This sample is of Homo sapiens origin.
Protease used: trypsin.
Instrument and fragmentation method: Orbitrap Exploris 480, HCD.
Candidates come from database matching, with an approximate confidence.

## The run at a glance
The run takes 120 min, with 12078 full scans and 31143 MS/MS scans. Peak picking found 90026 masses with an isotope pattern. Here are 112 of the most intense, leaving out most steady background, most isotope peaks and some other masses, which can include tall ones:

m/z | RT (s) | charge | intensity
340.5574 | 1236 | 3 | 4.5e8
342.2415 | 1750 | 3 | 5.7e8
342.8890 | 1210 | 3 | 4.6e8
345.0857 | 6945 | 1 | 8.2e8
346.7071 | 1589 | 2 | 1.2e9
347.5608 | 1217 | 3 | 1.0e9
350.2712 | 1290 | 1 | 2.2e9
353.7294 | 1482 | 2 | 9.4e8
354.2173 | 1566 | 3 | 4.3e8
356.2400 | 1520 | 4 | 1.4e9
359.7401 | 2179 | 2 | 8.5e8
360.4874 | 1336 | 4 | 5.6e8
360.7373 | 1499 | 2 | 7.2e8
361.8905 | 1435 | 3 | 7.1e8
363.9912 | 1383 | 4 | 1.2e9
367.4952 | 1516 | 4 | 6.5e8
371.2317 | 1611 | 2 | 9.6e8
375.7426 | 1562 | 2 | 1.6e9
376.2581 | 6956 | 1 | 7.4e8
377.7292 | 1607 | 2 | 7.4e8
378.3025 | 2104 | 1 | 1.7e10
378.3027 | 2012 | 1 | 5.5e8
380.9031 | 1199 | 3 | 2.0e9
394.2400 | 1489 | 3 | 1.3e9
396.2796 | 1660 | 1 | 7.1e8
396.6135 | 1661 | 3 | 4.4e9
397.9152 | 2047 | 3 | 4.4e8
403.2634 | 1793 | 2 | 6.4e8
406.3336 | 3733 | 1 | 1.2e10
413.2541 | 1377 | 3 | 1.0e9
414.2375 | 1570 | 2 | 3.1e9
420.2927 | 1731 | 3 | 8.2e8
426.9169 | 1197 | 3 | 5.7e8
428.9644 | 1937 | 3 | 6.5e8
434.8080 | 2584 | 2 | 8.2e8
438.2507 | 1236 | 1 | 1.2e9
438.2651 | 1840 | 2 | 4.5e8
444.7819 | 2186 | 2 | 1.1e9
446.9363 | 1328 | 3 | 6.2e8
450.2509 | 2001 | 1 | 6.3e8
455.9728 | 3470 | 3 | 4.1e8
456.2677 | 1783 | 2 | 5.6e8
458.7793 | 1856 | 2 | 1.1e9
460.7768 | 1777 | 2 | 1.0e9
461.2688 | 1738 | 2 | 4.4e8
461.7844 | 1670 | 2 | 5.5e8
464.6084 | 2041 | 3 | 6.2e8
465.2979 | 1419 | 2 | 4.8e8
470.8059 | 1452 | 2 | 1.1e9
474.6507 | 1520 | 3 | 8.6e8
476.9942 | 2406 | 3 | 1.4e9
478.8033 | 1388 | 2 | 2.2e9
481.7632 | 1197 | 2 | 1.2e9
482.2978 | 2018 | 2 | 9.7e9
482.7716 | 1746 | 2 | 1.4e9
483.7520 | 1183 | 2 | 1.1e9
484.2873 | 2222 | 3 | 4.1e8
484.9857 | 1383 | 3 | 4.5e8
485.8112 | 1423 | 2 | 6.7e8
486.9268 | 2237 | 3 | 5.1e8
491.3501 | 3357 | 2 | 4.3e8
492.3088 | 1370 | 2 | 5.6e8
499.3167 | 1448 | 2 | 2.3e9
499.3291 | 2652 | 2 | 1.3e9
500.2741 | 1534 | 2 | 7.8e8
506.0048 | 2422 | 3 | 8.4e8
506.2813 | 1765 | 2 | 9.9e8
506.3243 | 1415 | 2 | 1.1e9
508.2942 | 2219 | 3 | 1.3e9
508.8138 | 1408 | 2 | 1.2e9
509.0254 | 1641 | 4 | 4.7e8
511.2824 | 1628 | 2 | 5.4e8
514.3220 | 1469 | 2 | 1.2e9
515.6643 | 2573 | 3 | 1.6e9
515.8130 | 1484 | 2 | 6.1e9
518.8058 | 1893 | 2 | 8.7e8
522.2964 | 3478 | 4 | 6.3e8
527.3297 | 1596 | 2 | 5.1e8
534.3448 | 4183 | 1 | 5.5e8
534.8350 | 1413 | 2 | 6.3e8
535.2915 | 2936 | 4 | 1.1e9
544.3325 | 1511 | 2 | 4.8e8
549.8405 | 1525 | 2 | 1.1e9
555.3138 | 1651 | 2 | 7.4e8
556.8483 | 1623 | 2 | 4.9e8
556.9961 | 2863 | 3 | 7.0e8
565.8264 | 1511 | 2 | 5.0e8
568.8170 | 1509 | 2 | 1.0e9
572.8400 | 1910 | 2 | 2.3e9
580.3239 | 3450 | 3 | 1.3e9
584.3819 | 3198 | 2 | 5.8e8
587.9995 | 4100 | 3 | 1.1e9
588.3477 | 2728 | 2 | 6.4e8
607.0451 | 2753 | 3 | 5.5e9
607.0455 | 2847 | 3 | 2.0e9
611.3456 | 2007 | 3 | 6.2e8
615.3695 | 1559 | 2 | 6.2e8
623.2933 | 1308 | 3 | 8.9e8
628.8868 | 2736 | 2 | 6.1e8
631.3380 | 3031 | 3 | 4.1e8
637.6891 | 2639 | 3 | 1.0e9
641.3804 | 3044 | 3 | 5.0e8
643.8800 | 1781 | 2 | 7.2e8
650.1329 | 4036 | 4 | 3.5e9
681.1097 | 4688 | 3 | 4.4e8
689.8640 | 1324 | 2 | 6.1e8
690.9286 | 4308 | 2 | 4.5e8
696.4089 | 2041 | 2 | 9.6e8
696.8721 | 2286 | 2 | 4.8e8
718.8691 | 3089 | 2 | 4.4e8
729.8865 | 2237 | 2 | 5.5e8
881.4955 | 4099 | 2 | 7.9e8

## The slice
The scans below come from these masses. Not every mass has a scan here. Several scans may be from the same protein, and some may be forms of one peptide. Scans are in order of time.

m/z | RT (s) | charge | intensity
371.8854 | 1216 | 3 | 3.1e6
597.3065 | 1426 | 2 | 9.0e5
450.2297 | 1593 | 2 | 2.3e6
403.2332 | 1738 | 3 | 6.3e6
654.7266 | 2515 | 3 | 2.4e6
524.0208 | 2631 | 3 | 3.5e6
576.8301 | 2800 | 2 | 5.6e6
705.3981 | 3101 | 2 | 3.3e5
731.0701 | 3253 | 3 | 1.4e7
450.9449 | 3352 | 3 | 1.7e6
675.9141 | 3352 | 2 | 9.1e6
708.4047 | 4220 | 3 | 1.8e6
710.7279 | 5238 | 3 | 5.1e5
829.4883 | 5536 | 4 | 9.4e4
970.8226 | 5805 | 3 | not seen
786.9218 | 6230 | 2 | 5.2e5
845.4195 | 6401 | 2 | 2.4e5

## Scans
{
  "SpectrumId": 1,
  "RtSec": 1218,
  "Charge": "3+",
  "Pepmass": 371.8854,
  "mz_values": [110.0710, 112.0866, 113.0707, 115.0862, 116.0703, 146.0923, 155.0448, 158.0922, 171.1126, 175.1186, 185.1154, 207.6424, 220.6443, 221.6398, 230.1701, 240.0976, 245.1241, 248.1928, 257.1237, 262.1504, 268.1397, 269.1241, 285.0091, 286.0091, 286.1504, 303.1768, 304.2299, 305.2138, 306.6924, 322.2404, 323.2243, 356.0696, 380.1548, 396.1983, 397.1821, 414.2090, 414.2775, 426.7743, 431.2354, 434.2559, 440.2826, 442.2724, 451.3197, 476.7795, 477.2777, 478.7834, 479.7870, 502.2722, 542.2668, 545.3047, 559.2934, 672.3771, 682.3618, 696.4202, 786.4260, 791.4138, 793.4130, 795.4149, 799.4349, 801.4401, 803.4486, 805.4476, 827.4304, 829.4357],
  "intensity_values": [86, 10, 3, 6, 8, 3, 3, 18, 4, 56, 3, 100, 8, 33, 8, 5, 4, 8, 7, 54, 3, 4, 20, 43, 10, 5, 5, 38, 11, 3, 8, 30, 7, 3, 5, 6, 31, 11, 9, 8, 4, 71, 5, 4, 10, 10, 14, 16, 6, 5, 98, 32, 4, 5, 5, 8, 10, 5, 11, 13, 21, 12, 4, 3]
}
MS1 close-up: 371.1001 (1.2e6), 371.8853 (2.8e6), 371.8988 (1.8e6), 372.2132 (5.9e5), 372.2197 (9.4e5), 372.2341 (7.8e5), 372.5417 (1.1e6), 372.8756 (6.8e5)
Best match: (+304.21)-HLGAQQR (confident, 99%)
Identified fragments: 110.0710 Imm-H, 112.0866 Imm-R-NH3, 158.0922 y1-NH3, 171.1126 int LG, 175.1186 y1, 221.6398 b1^2+, 257.1237 int QQ, 286.1504 y2-NH3, 303.1768 y2, 305.2138 whole tag, 306.6924 b3^2+, 414.2090 y3-NH3, 414.2775 a1, 431.2354 y3, 442.2724 b1, 502.2722 y4, 542.2668 y5-NH3, 559.2934 y5, 672.3771 y6

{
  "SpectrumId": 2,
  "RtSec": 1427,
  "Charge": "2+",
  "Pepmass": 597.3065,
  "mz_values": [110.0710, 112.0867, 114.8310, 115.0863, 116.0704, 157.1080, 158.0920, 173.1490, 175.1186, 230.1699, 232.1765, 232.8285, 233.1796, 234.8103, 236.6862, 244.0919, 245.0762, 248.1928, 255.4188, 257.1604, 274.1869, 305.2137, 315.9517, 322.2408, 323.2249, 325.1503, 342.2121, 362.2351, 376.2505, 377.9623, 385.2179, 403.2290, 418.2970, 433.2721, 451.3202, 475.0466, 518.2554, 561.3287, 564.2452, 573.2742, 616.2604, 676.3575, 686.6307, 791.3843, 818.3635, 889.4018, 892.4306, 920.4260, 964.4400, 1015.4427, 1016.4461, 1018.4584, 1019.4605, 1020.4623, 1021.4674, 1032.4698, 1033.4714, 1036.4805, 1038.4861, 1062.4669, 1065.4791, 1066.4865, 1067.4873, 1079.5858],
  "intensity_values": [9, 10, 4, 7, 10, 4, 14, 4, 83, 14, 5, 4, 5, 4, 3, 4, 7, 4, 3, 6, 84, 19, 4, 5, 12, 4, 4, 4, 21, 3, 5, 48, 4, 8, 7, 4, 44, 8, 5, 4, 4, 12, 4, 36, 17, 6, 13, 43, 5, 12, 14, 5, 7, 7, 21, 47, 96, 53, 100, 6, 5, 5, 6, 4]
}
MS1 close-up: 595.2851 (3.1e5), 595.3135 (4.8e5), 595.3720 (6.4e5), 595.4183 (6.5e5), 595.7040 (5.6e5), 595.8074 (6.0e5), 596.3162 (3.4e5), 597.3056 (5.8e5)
Best match: (+304.21)-AGQDDEVR (confident, 99%)
Identified fragments: 112.0867 Imm-R-NH3, 157.1080 y1-H2O, 158.0920 y1-NH3, 175.1186 y1, 244.0919 int QD, 245.0762 int DE, 257.1604 y2-NH3, 274.1869 y2, 305.2137 whole tag, 376.2505 b1, 385.2179 y3-H2O, 403.2290 y3, 433.2721 b2, 518.2554 y4, 561.3287 b3, 616.2604 y5-NH3, 676.3575 b4, 791.3843 b5, 818.3635 y7, 892.4306 a6, 920.4260 b6

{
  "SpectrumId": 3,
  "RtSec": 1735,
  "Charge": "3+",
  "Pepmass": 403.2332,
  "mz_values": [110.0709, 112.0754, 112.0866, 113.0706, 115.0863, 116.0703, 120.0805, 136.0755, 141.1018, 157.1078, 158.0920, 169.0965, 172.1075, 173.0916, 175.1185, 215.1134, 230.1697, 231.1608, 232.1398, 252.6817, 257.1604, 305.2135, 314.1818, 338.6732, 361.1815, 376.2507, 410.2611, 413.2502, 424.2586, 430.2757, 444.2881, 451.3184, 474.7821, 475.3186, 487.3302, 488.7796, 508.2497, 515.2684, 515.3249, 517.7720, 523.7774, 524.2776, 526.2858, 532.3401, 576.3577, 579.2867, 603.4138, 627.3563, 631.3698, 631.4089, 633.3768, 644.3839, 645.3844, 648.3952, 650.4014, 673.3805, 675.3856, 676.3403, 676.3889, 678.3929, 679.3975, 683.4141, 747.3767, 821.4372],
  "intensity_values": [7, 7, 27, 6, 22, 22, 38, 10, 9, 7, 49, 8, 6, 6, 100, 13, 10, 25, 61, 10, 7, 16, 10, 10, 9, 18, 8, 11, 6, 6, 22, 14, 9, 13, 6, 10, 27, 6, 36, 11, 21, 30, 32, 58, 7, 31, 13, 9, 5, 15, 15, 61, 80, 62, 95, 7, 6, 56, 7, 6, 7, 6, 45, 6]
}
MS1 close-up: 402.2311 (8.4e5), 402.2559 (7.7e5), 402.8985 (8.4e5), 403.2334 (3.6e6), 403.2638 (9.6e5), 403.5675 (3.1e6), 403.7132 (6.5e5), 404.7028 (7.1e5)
Best match: (+304.21)-RAPAFEGR (confident, 99%)
Identified fragments: 112.0866 Imm-R-NH3, 120.0805 Imm-F, 157.1078 y1-H2O, 158.0920 y1-NH3, 175.1185 y1, 215.1134 y2-NH3, 231.1608 b1^2+, 232.1398 y2, 305.2135 whole tag, 338.6732 y6^2+, 361.1815 y3, 424.2586 b5^2+, 488.7796 b6^2+, 508.2497 y4, 515.3249 b2-NH3, 579.2867 y5, 676.3403 y6, 683.4141 b4-NH3, 747.3767 y7

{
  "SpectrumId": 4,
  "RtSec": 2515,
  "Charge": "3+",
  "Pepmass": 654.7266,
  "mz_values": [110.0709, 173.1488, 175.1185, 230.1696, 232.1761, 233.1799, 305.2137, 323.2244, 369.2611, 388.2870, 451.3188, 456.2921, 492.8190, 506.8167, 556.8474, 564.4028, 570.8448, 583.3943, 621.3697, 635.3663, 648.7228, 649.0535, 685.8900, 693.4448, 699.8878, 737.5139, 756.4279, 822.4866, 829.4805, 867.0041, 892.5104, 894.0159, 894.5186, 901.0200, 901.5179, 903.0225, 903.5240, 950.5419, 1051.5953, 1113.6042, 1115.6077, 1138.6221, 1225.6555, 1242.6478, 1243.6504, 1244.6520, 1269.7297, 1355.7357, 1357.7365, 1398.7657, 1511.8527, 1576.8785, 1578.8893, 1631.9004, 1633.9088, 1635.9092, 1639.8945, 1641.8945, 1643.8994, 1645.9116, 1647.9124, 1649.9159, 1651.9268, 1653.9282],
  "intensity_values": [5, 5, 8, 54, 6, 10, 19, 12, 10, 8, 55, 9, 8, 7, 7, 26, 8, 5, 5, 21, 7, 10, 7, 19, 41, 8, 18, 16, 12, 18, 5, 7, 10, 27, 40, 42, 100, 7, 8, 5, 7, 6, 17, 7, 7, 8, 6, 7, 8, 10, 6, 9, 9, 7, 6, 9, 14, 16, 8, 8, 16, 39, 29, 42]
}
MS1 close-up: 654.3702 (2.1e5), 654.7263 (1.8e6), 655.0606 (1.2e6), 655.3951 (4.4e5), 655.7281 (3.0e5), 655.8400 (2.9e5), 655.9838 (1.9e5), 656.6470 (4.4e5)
Best match: (+304.21)-K(+304.21)SSTQEEIK(+304.21) (confident, 99%)
Identified fragments: 305.2137 whole tag, 369.2611 b1^2+, 451.3188 y1, 456.2921 b3^2+, 506.8167 b4^2+, 564.4028 y2, 570.8448 b5^2+, 635.3663 b6^2+, 648.7228 precursor-H2O^3+, 649.0535 precursor-NH3^3+, 693.4448 y3, 699.8878 b7^2+, 737.5139 b1, 756.4279 b8^2+, 822.4866 y4, 950.5419 y5, 1051.5953 y6, 1138.6221 y7, 1225.6555 y8, 1269.7297 b6, 1398.7657 b7, 1511.8527 b8

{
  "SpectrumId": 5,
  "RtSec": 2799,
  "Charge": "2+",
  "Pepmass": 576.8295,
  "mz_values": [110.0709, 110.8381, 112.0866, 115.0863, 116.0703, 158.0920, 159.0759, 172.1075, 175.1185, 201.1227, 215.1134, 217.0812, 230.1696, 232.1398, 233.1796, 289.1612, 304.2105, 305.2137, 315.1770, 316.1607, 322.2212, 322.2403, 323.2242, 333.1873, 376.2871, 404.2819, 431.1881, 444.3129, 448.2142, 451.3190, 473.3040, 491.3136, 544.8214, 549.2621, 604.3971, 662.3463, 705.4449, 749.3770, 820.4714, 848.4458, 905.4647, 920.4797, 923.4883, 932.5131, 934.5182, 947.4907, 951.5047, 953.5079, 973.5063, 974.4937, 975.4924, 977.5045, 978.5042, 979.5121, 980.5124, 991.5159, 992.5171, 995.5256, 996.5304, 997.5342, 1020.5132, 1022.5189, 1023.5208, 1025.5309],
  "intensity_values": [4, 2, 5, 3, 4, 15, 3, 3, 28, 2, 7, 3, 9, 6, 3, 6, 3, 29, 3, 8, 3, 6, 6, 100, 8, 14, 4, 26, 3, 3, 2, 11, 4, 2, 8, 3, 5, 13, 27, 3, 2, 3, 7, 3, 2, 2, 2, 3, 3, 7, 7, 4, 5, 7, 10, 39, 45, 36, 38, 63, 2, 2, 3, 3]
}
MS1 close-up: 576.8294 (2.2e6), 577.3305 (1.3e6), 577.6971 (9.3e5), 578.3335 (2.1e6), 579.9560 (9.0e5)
Best match: (+304.21)-VSLTDTGR (confident, 99%)
Identified fragments: 112.0866 Imm-R-NH3, 158.0920 y1-NH3, 175.1185 y1, 215.1134 y2-NH3, 232.1398 y2, 305.2137 whole tag, 315.1770 y3-H2O, 316.1607 y3-NH3, 333.1873 y3, 376.2871 a1, 404.2819 b1, 431.1881 y4-NH3, 448.2142 y4, 473.3040 b2-H2O, 491.3136 b2, 549.2621 y5, 604.3971 b3, 662.3463 y6, 705.4449 b4, 749.3770 y7, 820.4714 b5

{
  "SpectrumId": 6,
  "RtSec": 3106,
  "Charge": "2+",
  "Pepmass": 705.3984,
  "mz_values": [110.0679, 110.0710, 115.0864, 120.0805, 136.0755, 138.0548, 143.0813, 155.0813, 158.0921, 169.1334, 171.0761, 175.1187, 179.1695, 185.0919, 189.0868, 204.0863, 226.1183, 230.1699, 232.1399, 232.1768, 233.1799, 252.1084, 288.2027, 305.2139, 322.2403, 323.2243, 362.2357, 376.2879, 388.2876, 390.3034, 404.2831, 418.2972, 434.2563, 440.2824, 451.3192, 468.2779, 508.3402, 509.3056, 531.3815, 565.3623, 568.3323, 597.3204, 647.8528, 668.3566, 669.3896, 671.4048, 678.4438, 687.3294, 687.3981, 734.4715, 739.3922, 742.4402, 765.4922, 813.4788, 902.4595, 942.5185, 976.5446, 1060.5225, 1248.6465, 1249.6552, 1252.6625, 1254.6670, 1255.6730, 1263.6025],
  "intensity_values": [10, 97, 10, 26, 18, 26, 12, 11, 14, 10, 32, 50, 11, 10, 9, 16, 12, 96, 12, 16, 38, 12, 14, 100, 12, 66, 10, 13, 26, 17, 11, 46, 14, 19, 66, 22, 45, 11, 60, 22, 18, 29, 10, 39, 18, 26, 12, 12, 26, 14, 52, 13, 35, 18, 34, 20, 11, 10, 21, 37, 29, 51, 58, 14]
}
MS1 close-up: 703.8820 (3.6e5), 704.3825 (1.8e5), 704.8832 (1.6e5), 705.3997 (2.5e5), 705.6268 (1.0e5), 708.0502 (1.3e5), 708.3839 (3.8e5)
Best match: (+304.21)-YEAAYGK(+304.21) (confident, 99%)
Identified fragments: 136.0755 Imm-Y, 305.2139 whole tag, 440.2824 a1, 451.3192 y1, 468.2779 b1, 508.3402 y2, 597.3204 b2, 668.3566 b3, 671.4048 y3, 739.3922 b4, 742.4402 y4, 813.4788 y5, 902.4595 b5, 942.5185 y6

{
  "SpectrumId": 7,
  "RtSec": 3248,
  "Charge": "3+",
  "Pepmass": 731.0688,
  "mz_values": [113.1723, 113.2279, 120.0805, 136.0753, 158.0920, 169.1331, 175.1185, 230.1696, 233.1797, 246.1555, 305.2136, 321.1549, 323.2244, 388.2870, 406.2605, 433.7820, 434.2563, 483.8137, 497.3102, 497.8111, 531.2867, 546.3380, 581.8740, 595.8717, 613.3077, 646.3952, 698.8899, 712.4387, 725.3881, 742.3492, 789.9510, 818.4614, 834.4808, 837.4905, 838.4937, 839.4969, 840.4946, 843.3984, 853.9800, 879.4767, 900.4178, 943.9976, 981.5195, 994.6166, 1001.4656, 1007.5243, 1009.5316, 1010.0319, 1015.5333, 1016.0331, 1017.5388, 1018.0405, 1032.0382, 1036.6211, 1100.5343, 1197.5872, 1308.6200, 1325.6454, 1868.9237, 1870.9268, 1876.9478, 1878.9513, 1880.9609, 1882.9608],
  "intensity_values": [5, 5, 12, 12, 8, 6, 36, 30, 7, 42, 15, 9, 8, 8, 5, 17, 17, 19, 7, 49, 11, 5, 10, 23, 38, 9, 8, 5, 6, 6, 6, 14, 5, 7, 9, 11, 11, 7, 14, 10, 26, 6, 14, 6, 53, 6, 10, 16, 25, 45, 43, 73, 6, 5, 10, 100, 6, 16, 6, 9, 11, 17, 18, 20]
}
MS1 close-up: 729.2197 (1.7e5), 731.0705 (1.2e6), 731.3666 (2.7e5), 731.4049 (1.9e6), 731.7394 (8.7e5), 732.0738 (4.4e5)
Best match: (+304.21)-EK(+304.21)QPVTGTEGAFYR (confident, 99%)
Identified fragments: 120.0805 Imm-F, 136.0753 Imm-Y, 158.0920 y1-NH3, 175.1185 y1, 305.2136 whole tag, 321.1549 y2-NH3, 406.2605 a1, 433.7820 b2^2+, 434.2563 b1, 497.8111 b3^2+, 546.3380 b4^2+, 595.8717 b5^2+, 613.3077 y5, 646.3952 b6^2+, 725.3881 precursor-NH3^3+, 742.3492 y6, 789.9510 b9^2+, 818.4614 b10^2+, 843.3984 y7, 853.9800 b11^2+, 879.4767 y13^2+, 900.4178 y8, 994.6166 b3, 1001.4656 y9, 1100.5343 y10, 1197.5872 y11, 1308.6200 y12-NH3, 1325.6454 y12

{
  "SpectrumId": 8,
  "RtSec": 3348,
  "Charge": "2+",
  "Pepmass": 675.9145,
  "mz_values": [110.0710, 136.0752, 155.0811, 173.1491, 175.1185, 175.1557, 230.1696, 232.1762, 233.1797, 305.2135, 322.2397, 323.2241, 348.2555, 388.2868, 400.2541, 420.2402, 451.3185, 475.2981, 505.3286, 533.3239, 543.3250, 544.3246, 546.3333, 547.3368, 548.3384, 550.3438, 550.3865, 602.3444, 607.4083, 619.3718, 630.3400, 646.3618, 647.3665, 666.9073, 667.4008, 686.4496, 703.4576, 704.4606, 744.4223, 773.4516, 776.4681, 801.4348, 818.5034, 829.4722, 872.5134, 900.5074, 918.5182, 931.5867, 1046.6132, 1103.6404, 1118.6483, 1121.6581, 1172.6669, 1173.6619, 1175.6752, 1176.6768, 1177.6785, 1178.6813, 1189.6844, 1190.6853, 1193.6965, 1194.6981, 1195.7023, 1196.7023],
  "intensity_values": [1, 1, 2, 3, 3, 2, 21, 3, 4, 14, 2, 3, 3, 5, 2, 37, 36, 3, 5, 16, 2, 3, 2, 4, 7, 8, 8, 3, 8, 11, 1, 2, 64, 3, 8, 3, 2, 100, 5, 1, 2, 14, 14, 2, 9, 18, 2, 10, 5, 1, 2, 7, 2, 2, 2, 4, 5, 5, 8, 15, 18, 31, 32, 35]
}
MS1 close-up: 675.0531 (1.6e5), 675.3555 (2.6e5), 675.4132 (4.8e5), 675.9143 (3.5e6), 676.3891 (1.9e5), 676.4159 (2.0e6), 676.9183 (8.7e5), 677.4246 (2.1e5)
Best match: (+304.21)-DLNPGVK(+304.21) (confident, 99%)
Identified fragments: 155.0811 int PG, 305.2135 whole tag, 420.2402 b1, 451.3185 y1, 505.3286 a2, 533.3239 b2, 550.3865 y2, 607.4083 y3, 619.3718 a3, 630.3400 b3-NH3, 647.3665 b3, 666.9073 precursor-H2O^2+, 667.4008 precursor-NH3^2+, 686.4496 y4-H2O, 704.4606 y4, 744.4223 b4, 801.4348 b5, 818.5034 y5, 872.5134 a6, 900.5074 b6, 931.5867 y6

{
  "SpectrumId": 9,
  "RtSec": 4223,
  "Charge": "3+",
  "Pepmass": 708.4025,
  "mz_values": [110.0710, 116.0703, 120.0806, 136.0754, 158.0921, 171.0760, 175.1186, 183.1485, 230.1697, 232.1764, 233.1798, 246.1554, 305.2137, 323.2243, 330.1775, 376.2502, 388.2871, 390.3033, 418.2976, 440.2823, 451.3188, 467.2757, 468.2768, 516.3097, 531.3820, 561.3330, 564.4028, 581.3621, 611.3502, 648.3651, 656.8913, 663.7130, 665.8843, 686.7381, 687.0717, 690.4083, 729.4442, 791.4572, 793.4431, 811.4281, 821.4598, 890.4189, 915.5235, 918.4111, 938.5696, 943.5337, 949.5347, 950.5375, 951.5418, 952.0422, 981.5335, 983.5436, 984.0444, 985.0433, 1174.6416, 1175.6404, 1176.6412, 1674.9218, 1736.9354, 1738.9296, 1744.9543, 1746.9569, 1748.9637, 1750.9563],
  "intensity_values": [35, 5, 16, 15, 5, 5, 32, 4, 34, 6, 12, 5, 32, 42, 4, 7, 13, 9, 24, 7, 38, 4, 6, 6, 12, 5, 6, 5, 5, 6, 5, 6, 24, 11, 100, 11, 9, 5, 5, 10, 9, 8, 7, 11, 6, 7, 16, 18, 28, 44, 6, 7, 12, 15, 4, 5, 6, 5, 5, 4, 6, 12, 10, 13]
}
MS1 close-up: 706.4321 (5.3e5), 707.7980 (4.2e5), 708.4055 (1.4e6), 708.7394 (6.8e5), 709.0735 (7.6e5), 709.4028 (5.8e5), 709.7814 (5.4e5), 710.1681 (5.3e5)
Best match: (+304.21)-LLM(+15.99)DSK(+304.21)YSTLTAR (confident, 99%)
Identified fragments: 136.0754 Imm-Y, 158.0921 y1-NH3, 175.1186 y1, 246.1554 y2, 305.2137 whole tag, 330.1775 y3-NH3, 390.3033 a1, 418.2976 b1, 531.3820 b2, 561.3330 y5, 648.3651 y6, 656.8913 b6^2+, 665.8843 y9^2+, 687.0717 precursor-CH4SO^3+, 729.4442 b4-CH4SO, 793.4431 b4, 811.4281 y7

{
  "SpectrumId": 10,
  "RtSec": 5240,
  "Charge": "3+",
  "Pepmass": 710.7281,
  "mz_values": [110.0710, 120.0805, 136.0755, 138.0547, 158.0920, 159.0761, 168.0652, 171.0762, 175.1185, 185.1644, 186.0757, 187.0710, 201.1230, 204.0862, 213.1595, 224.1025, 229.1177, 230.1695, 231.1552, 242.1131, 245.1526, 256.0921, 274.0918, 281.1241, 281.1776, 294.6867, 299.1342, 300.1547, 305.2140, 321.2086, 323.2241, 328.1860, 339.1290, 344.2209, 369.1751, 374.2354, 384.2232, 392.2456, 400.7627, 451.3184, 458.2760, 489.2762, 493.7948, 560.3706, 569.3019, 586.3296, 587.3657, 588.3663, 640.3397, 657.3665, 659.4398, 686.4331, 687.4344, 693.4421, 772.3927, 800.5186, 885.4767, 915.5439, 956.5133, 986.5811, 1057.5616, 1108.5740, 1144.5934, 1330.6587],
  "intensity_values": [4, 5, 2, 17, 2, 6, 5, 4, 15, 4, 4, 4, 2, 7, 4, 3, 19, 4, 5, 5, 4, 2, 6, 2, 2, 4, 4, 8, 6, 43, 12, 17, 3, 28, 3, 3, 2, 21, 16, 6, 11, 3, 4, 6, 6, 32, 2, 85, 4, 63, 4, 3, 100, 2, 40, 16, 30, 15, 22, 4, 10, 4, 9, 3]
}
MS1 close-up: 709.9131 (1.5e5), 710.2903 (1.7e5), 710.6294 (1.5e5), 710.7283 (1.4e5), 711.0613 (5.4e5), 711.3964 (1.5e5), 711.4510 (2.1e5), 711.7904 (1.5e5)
Best match: no peptide assigned

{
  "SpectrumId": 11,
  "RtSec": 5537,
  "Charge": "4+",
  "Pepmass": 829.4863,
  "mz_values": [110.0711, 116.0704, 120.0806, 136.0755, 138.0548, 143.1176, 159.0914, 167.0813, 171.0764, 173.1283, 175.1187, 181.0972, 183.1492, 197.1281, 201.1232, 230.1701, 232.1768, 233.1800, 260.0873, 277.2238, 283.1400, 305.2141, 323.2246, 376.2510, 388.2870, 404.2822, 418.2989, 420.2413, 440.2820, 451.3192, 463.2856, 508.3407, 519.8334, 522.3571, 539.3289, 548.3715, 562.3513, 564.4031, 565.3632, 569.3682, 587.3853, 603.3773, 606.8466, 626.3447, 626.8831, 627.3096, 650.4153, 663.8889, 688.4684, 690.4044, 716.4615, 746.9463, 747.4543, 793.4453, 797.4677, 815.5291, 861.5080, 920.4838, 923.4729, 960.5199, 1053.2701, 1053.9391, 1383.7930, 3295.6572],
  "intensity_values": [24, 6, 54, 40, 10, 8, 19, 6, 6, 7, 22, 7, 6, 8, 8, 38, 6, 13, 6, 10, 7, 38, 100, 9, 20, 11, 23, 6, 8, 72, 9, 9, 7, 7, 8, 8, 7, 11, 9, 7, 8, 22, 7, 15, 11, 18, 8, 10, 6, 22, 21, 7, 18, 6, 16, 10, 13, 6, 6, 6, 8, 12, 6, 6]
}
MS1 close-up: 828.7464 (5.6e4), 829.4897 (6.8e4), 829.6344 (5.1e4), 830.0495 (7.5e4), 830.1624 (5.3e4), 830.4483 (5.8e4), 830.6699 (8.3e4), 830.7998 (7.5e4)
Best match: (+304.21)-K(+304.21)MGLVDQLVEPLGPGLK(+304.21)PPEER (probable, 90%)
Identified fragments: 175.1187 y1, 305.2141 whole tag, 519.8334 b4^2+, 569.3682 b5^2+, 606.8466 y8-NH3^2+, 626.8831 b6^2+, 627.3096 y5, 663.8889 y9^2+, 747.4543 b8^2+, 797.4677 y12^2+, 861.5080 b10^2+, 1383.7930 y10

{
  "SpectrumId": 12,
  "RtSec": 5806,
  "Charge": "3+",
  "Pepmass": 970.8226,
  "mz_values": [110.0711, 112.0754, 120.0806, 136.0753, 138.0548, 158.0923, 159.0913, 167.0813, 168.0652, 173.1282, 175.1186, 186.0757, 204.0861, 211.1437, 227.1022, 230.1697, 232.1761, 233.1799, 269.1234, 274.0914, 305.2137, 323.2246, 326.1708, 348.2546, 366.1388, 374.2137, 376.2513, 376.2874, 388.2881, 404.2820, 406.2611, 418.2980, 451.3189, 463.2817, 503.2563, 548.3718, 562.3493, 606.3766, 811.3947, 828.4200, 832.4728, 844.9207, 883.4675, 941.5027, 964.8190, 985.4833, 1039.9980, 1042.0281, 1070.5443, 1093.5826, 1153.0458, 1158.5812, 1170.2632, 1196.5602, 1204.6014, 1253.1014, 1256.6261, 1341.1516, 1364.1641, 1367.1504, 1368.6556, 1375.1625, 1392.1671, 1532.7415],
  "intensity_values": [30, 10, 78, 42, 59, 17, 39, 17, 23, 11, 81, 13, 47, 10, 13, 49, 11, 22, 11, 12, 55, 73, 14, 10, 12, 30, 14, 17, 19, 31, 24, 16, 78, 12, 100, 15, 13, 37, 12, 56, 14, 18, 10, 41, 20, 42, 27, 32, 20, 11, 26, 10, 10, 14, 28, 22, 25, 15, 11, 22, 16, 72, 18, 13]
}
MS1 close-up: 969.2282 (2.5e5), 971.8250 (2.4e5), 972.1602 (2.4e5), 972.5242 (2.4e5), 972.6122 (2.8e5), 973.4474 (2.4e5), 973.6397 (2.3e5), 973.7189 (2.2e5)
Best match: (+304.21)-TLSPEFNERFEWELPLDEAQR (confident, 99%)
Identified fragments: 120.0806 Imm-F, 158.0923 y1-NH3, 159.0913 Imm-W, 175.1186 y1, 211.1437 int LP, 227.1022 int PE, 305.2137 whole tag, 326.1708 int PLD, 374.2137 y3, 406.2611 b1, 503.2563 y4, 606.3766 b3, 811.3947 y7-NH3, 828.4200 y7, 832.4728 b5, 844.9207 y13^2+, 941.5027 y8, 964.8190 precursor-H2O^3+, 985.4833 b13^2+, 1039.9980 y16^2+, 1042.0281 b14^2+, 1070.5443 y9, 1093.5826 b7, 1153.0458 y18^2+, 1196.5602 y19^2+, 1204.6014 b17^2+, 1253.1014 y20^2+, 1256.6261 y10, 1532.7415 y12

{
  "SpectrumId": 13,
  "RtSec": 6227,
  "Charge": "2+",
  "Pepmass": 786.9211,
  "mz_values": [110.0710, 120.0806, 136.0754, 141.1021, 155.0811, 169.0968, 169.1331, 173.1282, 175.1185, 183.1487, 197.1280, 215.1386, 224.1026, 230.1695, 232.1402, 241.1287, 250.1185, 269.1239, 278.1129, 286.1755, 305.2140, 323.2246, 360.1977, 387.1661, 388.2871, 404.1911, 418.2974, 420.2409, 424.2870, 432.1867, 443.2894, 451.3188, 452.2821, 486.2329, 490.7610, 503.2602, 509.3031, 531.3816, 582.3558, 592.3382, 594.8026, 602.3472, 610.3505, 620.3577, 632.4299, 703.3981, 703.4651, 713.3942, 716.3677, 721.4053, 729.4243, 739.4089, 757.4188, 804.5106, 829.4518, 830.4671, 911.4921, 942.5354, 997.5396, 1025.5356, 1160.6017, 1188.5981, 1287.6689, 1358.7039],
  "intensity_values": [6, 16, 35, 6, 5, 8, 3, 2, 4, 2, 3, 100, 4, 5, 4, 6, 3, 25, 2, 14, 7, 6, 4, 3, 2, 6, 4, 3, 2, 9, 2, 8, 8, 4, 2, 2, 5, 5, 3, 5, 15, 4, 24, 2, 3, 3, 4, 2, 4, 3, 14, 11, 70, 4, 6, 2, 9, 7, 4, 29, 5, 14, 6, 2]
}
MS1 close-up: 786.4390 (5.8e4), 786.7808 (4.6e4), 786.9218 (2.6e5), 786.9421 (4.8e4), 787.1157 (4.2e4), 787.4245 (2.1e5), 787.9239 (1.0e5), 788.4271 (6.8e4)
Best match: (+304.21)-FGTFPGNYVAPV (confident, 99%)
Identified fragments: 120.0806 Imm-F, 136.0754 Imm-Y, 141.1021 int AP-CO, 155.0811 int PG, 169.0968 int AP, 197.1280 y2-H2O, 215.1386 y2, 250.1185 int NY-CO, 269.1239 int PGN, 278.1129 int NY, 286.1755 y3, 305.2140 whole tag, 424.2870 a1, 432.1867 int PGNY, 452.2821 b1, 509.3031 b2, 582.3558 a3, 592.3382 b3-H2O, 610.3505 b3, 729.4243 a4, 739.4089 b4-H2O, 757.4188 b4, 911.4921 b6, 997.5396 a7, 1025.5356 b7, 1160.6017 a8, 1188.5981 b8, 1287.6689 b9, 1358.7039 b10
Probable co-eluting peptide: (+304.21)-ILTATVDNANVLLQIDNAR (3+), giving 175.1185 y1, 360.1977 y3, 531.3816 b2, 632.4299 b3, 703.4651 b4, 716.3677 y6, 804.5106 b5, 829.4518 y7, 942.5354 y8

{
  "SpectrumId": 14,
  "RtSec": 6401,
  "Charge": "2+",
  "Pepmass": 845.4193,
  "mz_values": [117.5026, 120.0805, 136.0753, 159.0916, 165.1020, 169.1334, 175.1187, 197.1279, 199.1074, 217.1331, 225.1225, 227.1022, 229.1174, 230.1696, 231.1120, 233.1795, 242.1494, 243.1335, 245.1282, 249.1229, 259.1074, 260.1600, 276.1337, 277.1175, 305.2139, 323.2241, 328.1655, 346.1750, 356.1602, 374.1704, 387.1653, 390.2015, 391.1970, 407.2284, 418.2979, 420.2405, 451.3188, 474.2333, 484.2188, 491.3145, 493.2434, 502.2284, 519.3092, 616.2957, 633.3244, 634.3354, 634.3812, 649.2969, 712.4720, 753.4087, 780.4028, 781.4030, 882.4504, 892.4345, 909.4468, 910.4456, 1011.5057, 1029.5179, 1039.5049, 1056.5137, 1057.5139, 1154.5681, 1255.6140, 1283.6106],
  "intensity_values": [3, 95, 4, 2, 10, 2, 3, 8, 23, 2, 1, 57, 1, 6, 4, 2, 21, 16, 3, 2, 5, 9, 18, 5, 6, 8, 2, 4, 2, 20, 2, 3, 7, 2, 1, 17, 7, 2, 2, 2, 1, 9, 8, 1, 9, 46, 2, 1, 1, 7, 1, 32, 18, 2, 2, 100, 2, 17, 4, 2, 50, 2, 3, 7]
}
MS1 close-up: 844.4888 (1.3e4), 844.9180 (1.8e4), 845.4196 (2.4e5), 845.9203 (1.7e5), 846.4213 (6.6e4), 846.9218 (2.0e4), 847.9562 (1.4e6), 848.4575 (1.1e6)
Best match: (+304.21)-DVN(+0.98)FEFPEFQL (confident, 99%)
Identified fragments: 120.0805 Imm-F, 199.1074 int PE-CO, 217.1331 int FP-CO, 227.1022 int PE, 242.1494 y2-H2O, 243.1335 y2-NH3, 245.1282 int FP, 249.1229 int FE-CO, 259.1074 int FE-H2O, 260.1600 y2, 276.1337 int FQ, 277.1175 int FE, 305.2139 whole tag, 356.1602 int EFP-H2O, 374.1704 int EFP, 390.2015 y3-NH3, 407.2284 y3, 420.2405 b1, 491.3145 a2, 502.2284 int PEFQ, 519.3092 b2, 616.2957 y5-NH3, 633.3244 y5, 634.3354 b3, 753.4087 a4, 781.4030 b4, 882.4504 a5, 892.4345 b5-H2O, 910.4456 b5, 1029.5179 a6, 1039.5049 b6-H2O, 1057.5139 b6, 1154.5681 b7, 1255.6140 a8, 1283.6106 b8

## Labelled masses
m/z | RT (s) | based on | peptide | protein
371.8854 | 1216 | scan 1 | (+304.21)-HLGAQQR | SORBS3
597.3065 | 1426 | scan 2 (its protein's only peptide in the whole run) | (+304.21)-AGQDDEVR | GABPB1 (rests on one peptide)
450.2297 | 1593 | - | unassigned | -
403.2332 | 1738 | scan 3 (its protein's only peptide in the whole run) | (+304.21)-RAPAFEGR | PIGR (rests on one peptide)
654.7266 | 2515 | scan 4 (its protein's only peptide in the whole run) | (+304.21)-K(+304.21)SSTQEEIK(+304.21) | CFL2 (rests on one peptide)
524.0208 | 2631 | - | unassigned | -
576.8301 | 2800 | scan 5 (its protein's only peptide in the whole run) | (+304.21)-VSLTDTGR | AGTRAP (rests on one peptide)
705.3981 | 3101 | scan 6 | (+304.21)-YEAAYGK(+304.21) | HADHA
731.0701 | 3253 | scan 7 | (+304.21)-EK(+304.21)QPVTGTEGAFYR | LMCD1
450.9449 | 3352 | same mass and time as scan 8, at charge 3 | (+304.21)-DLNPGVK(+304.21) | LMCD1
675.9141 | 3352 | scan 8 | (+304.21)-DLNPGVK(+304.21) | LMCD1
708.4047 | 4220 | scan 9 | (+304.21)-LLM(+15.99)DSK(+304.21)YSTLTAR | LMCD1
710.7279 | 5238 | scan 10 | unassigned | -
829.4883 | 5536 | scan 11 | (+304.21)-K(+304.21)MGLVDQLVEPLGPGLK(+304.21)PPEER | HADHA
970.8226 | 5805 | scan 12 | (+304.21)-TLSPEFNERFEWELPLDEAQR | ESYT1
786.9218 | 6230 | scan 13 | (+304.21)-FGTFPGNYVAPV | SORBS3
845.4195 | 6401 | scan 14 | (+304.21)-DVN(+0.98)FEFPEFQL | RPS7

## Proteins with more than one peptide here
- Scans 1 and 13: 2 peptides of Vinexin (SORBS3, O60504). These scans cover residues 176-182 and 660-671 of its 671 residues.
- Scans 6 and 11: 2 peptides of Trifunctional enzyme subunit alpha, mitochondrial (HADHA, P40939). These scans cover residues 214-235 and 736-742 of its 763 residues.
- Scans 7, 8 and 9: 3 peptides of LIM and cysteine-rich domains protein 1 (LMCD1, Q9NZU5). These scans cover residues 7-13, 72-84 and 140-153 of its 365 residues.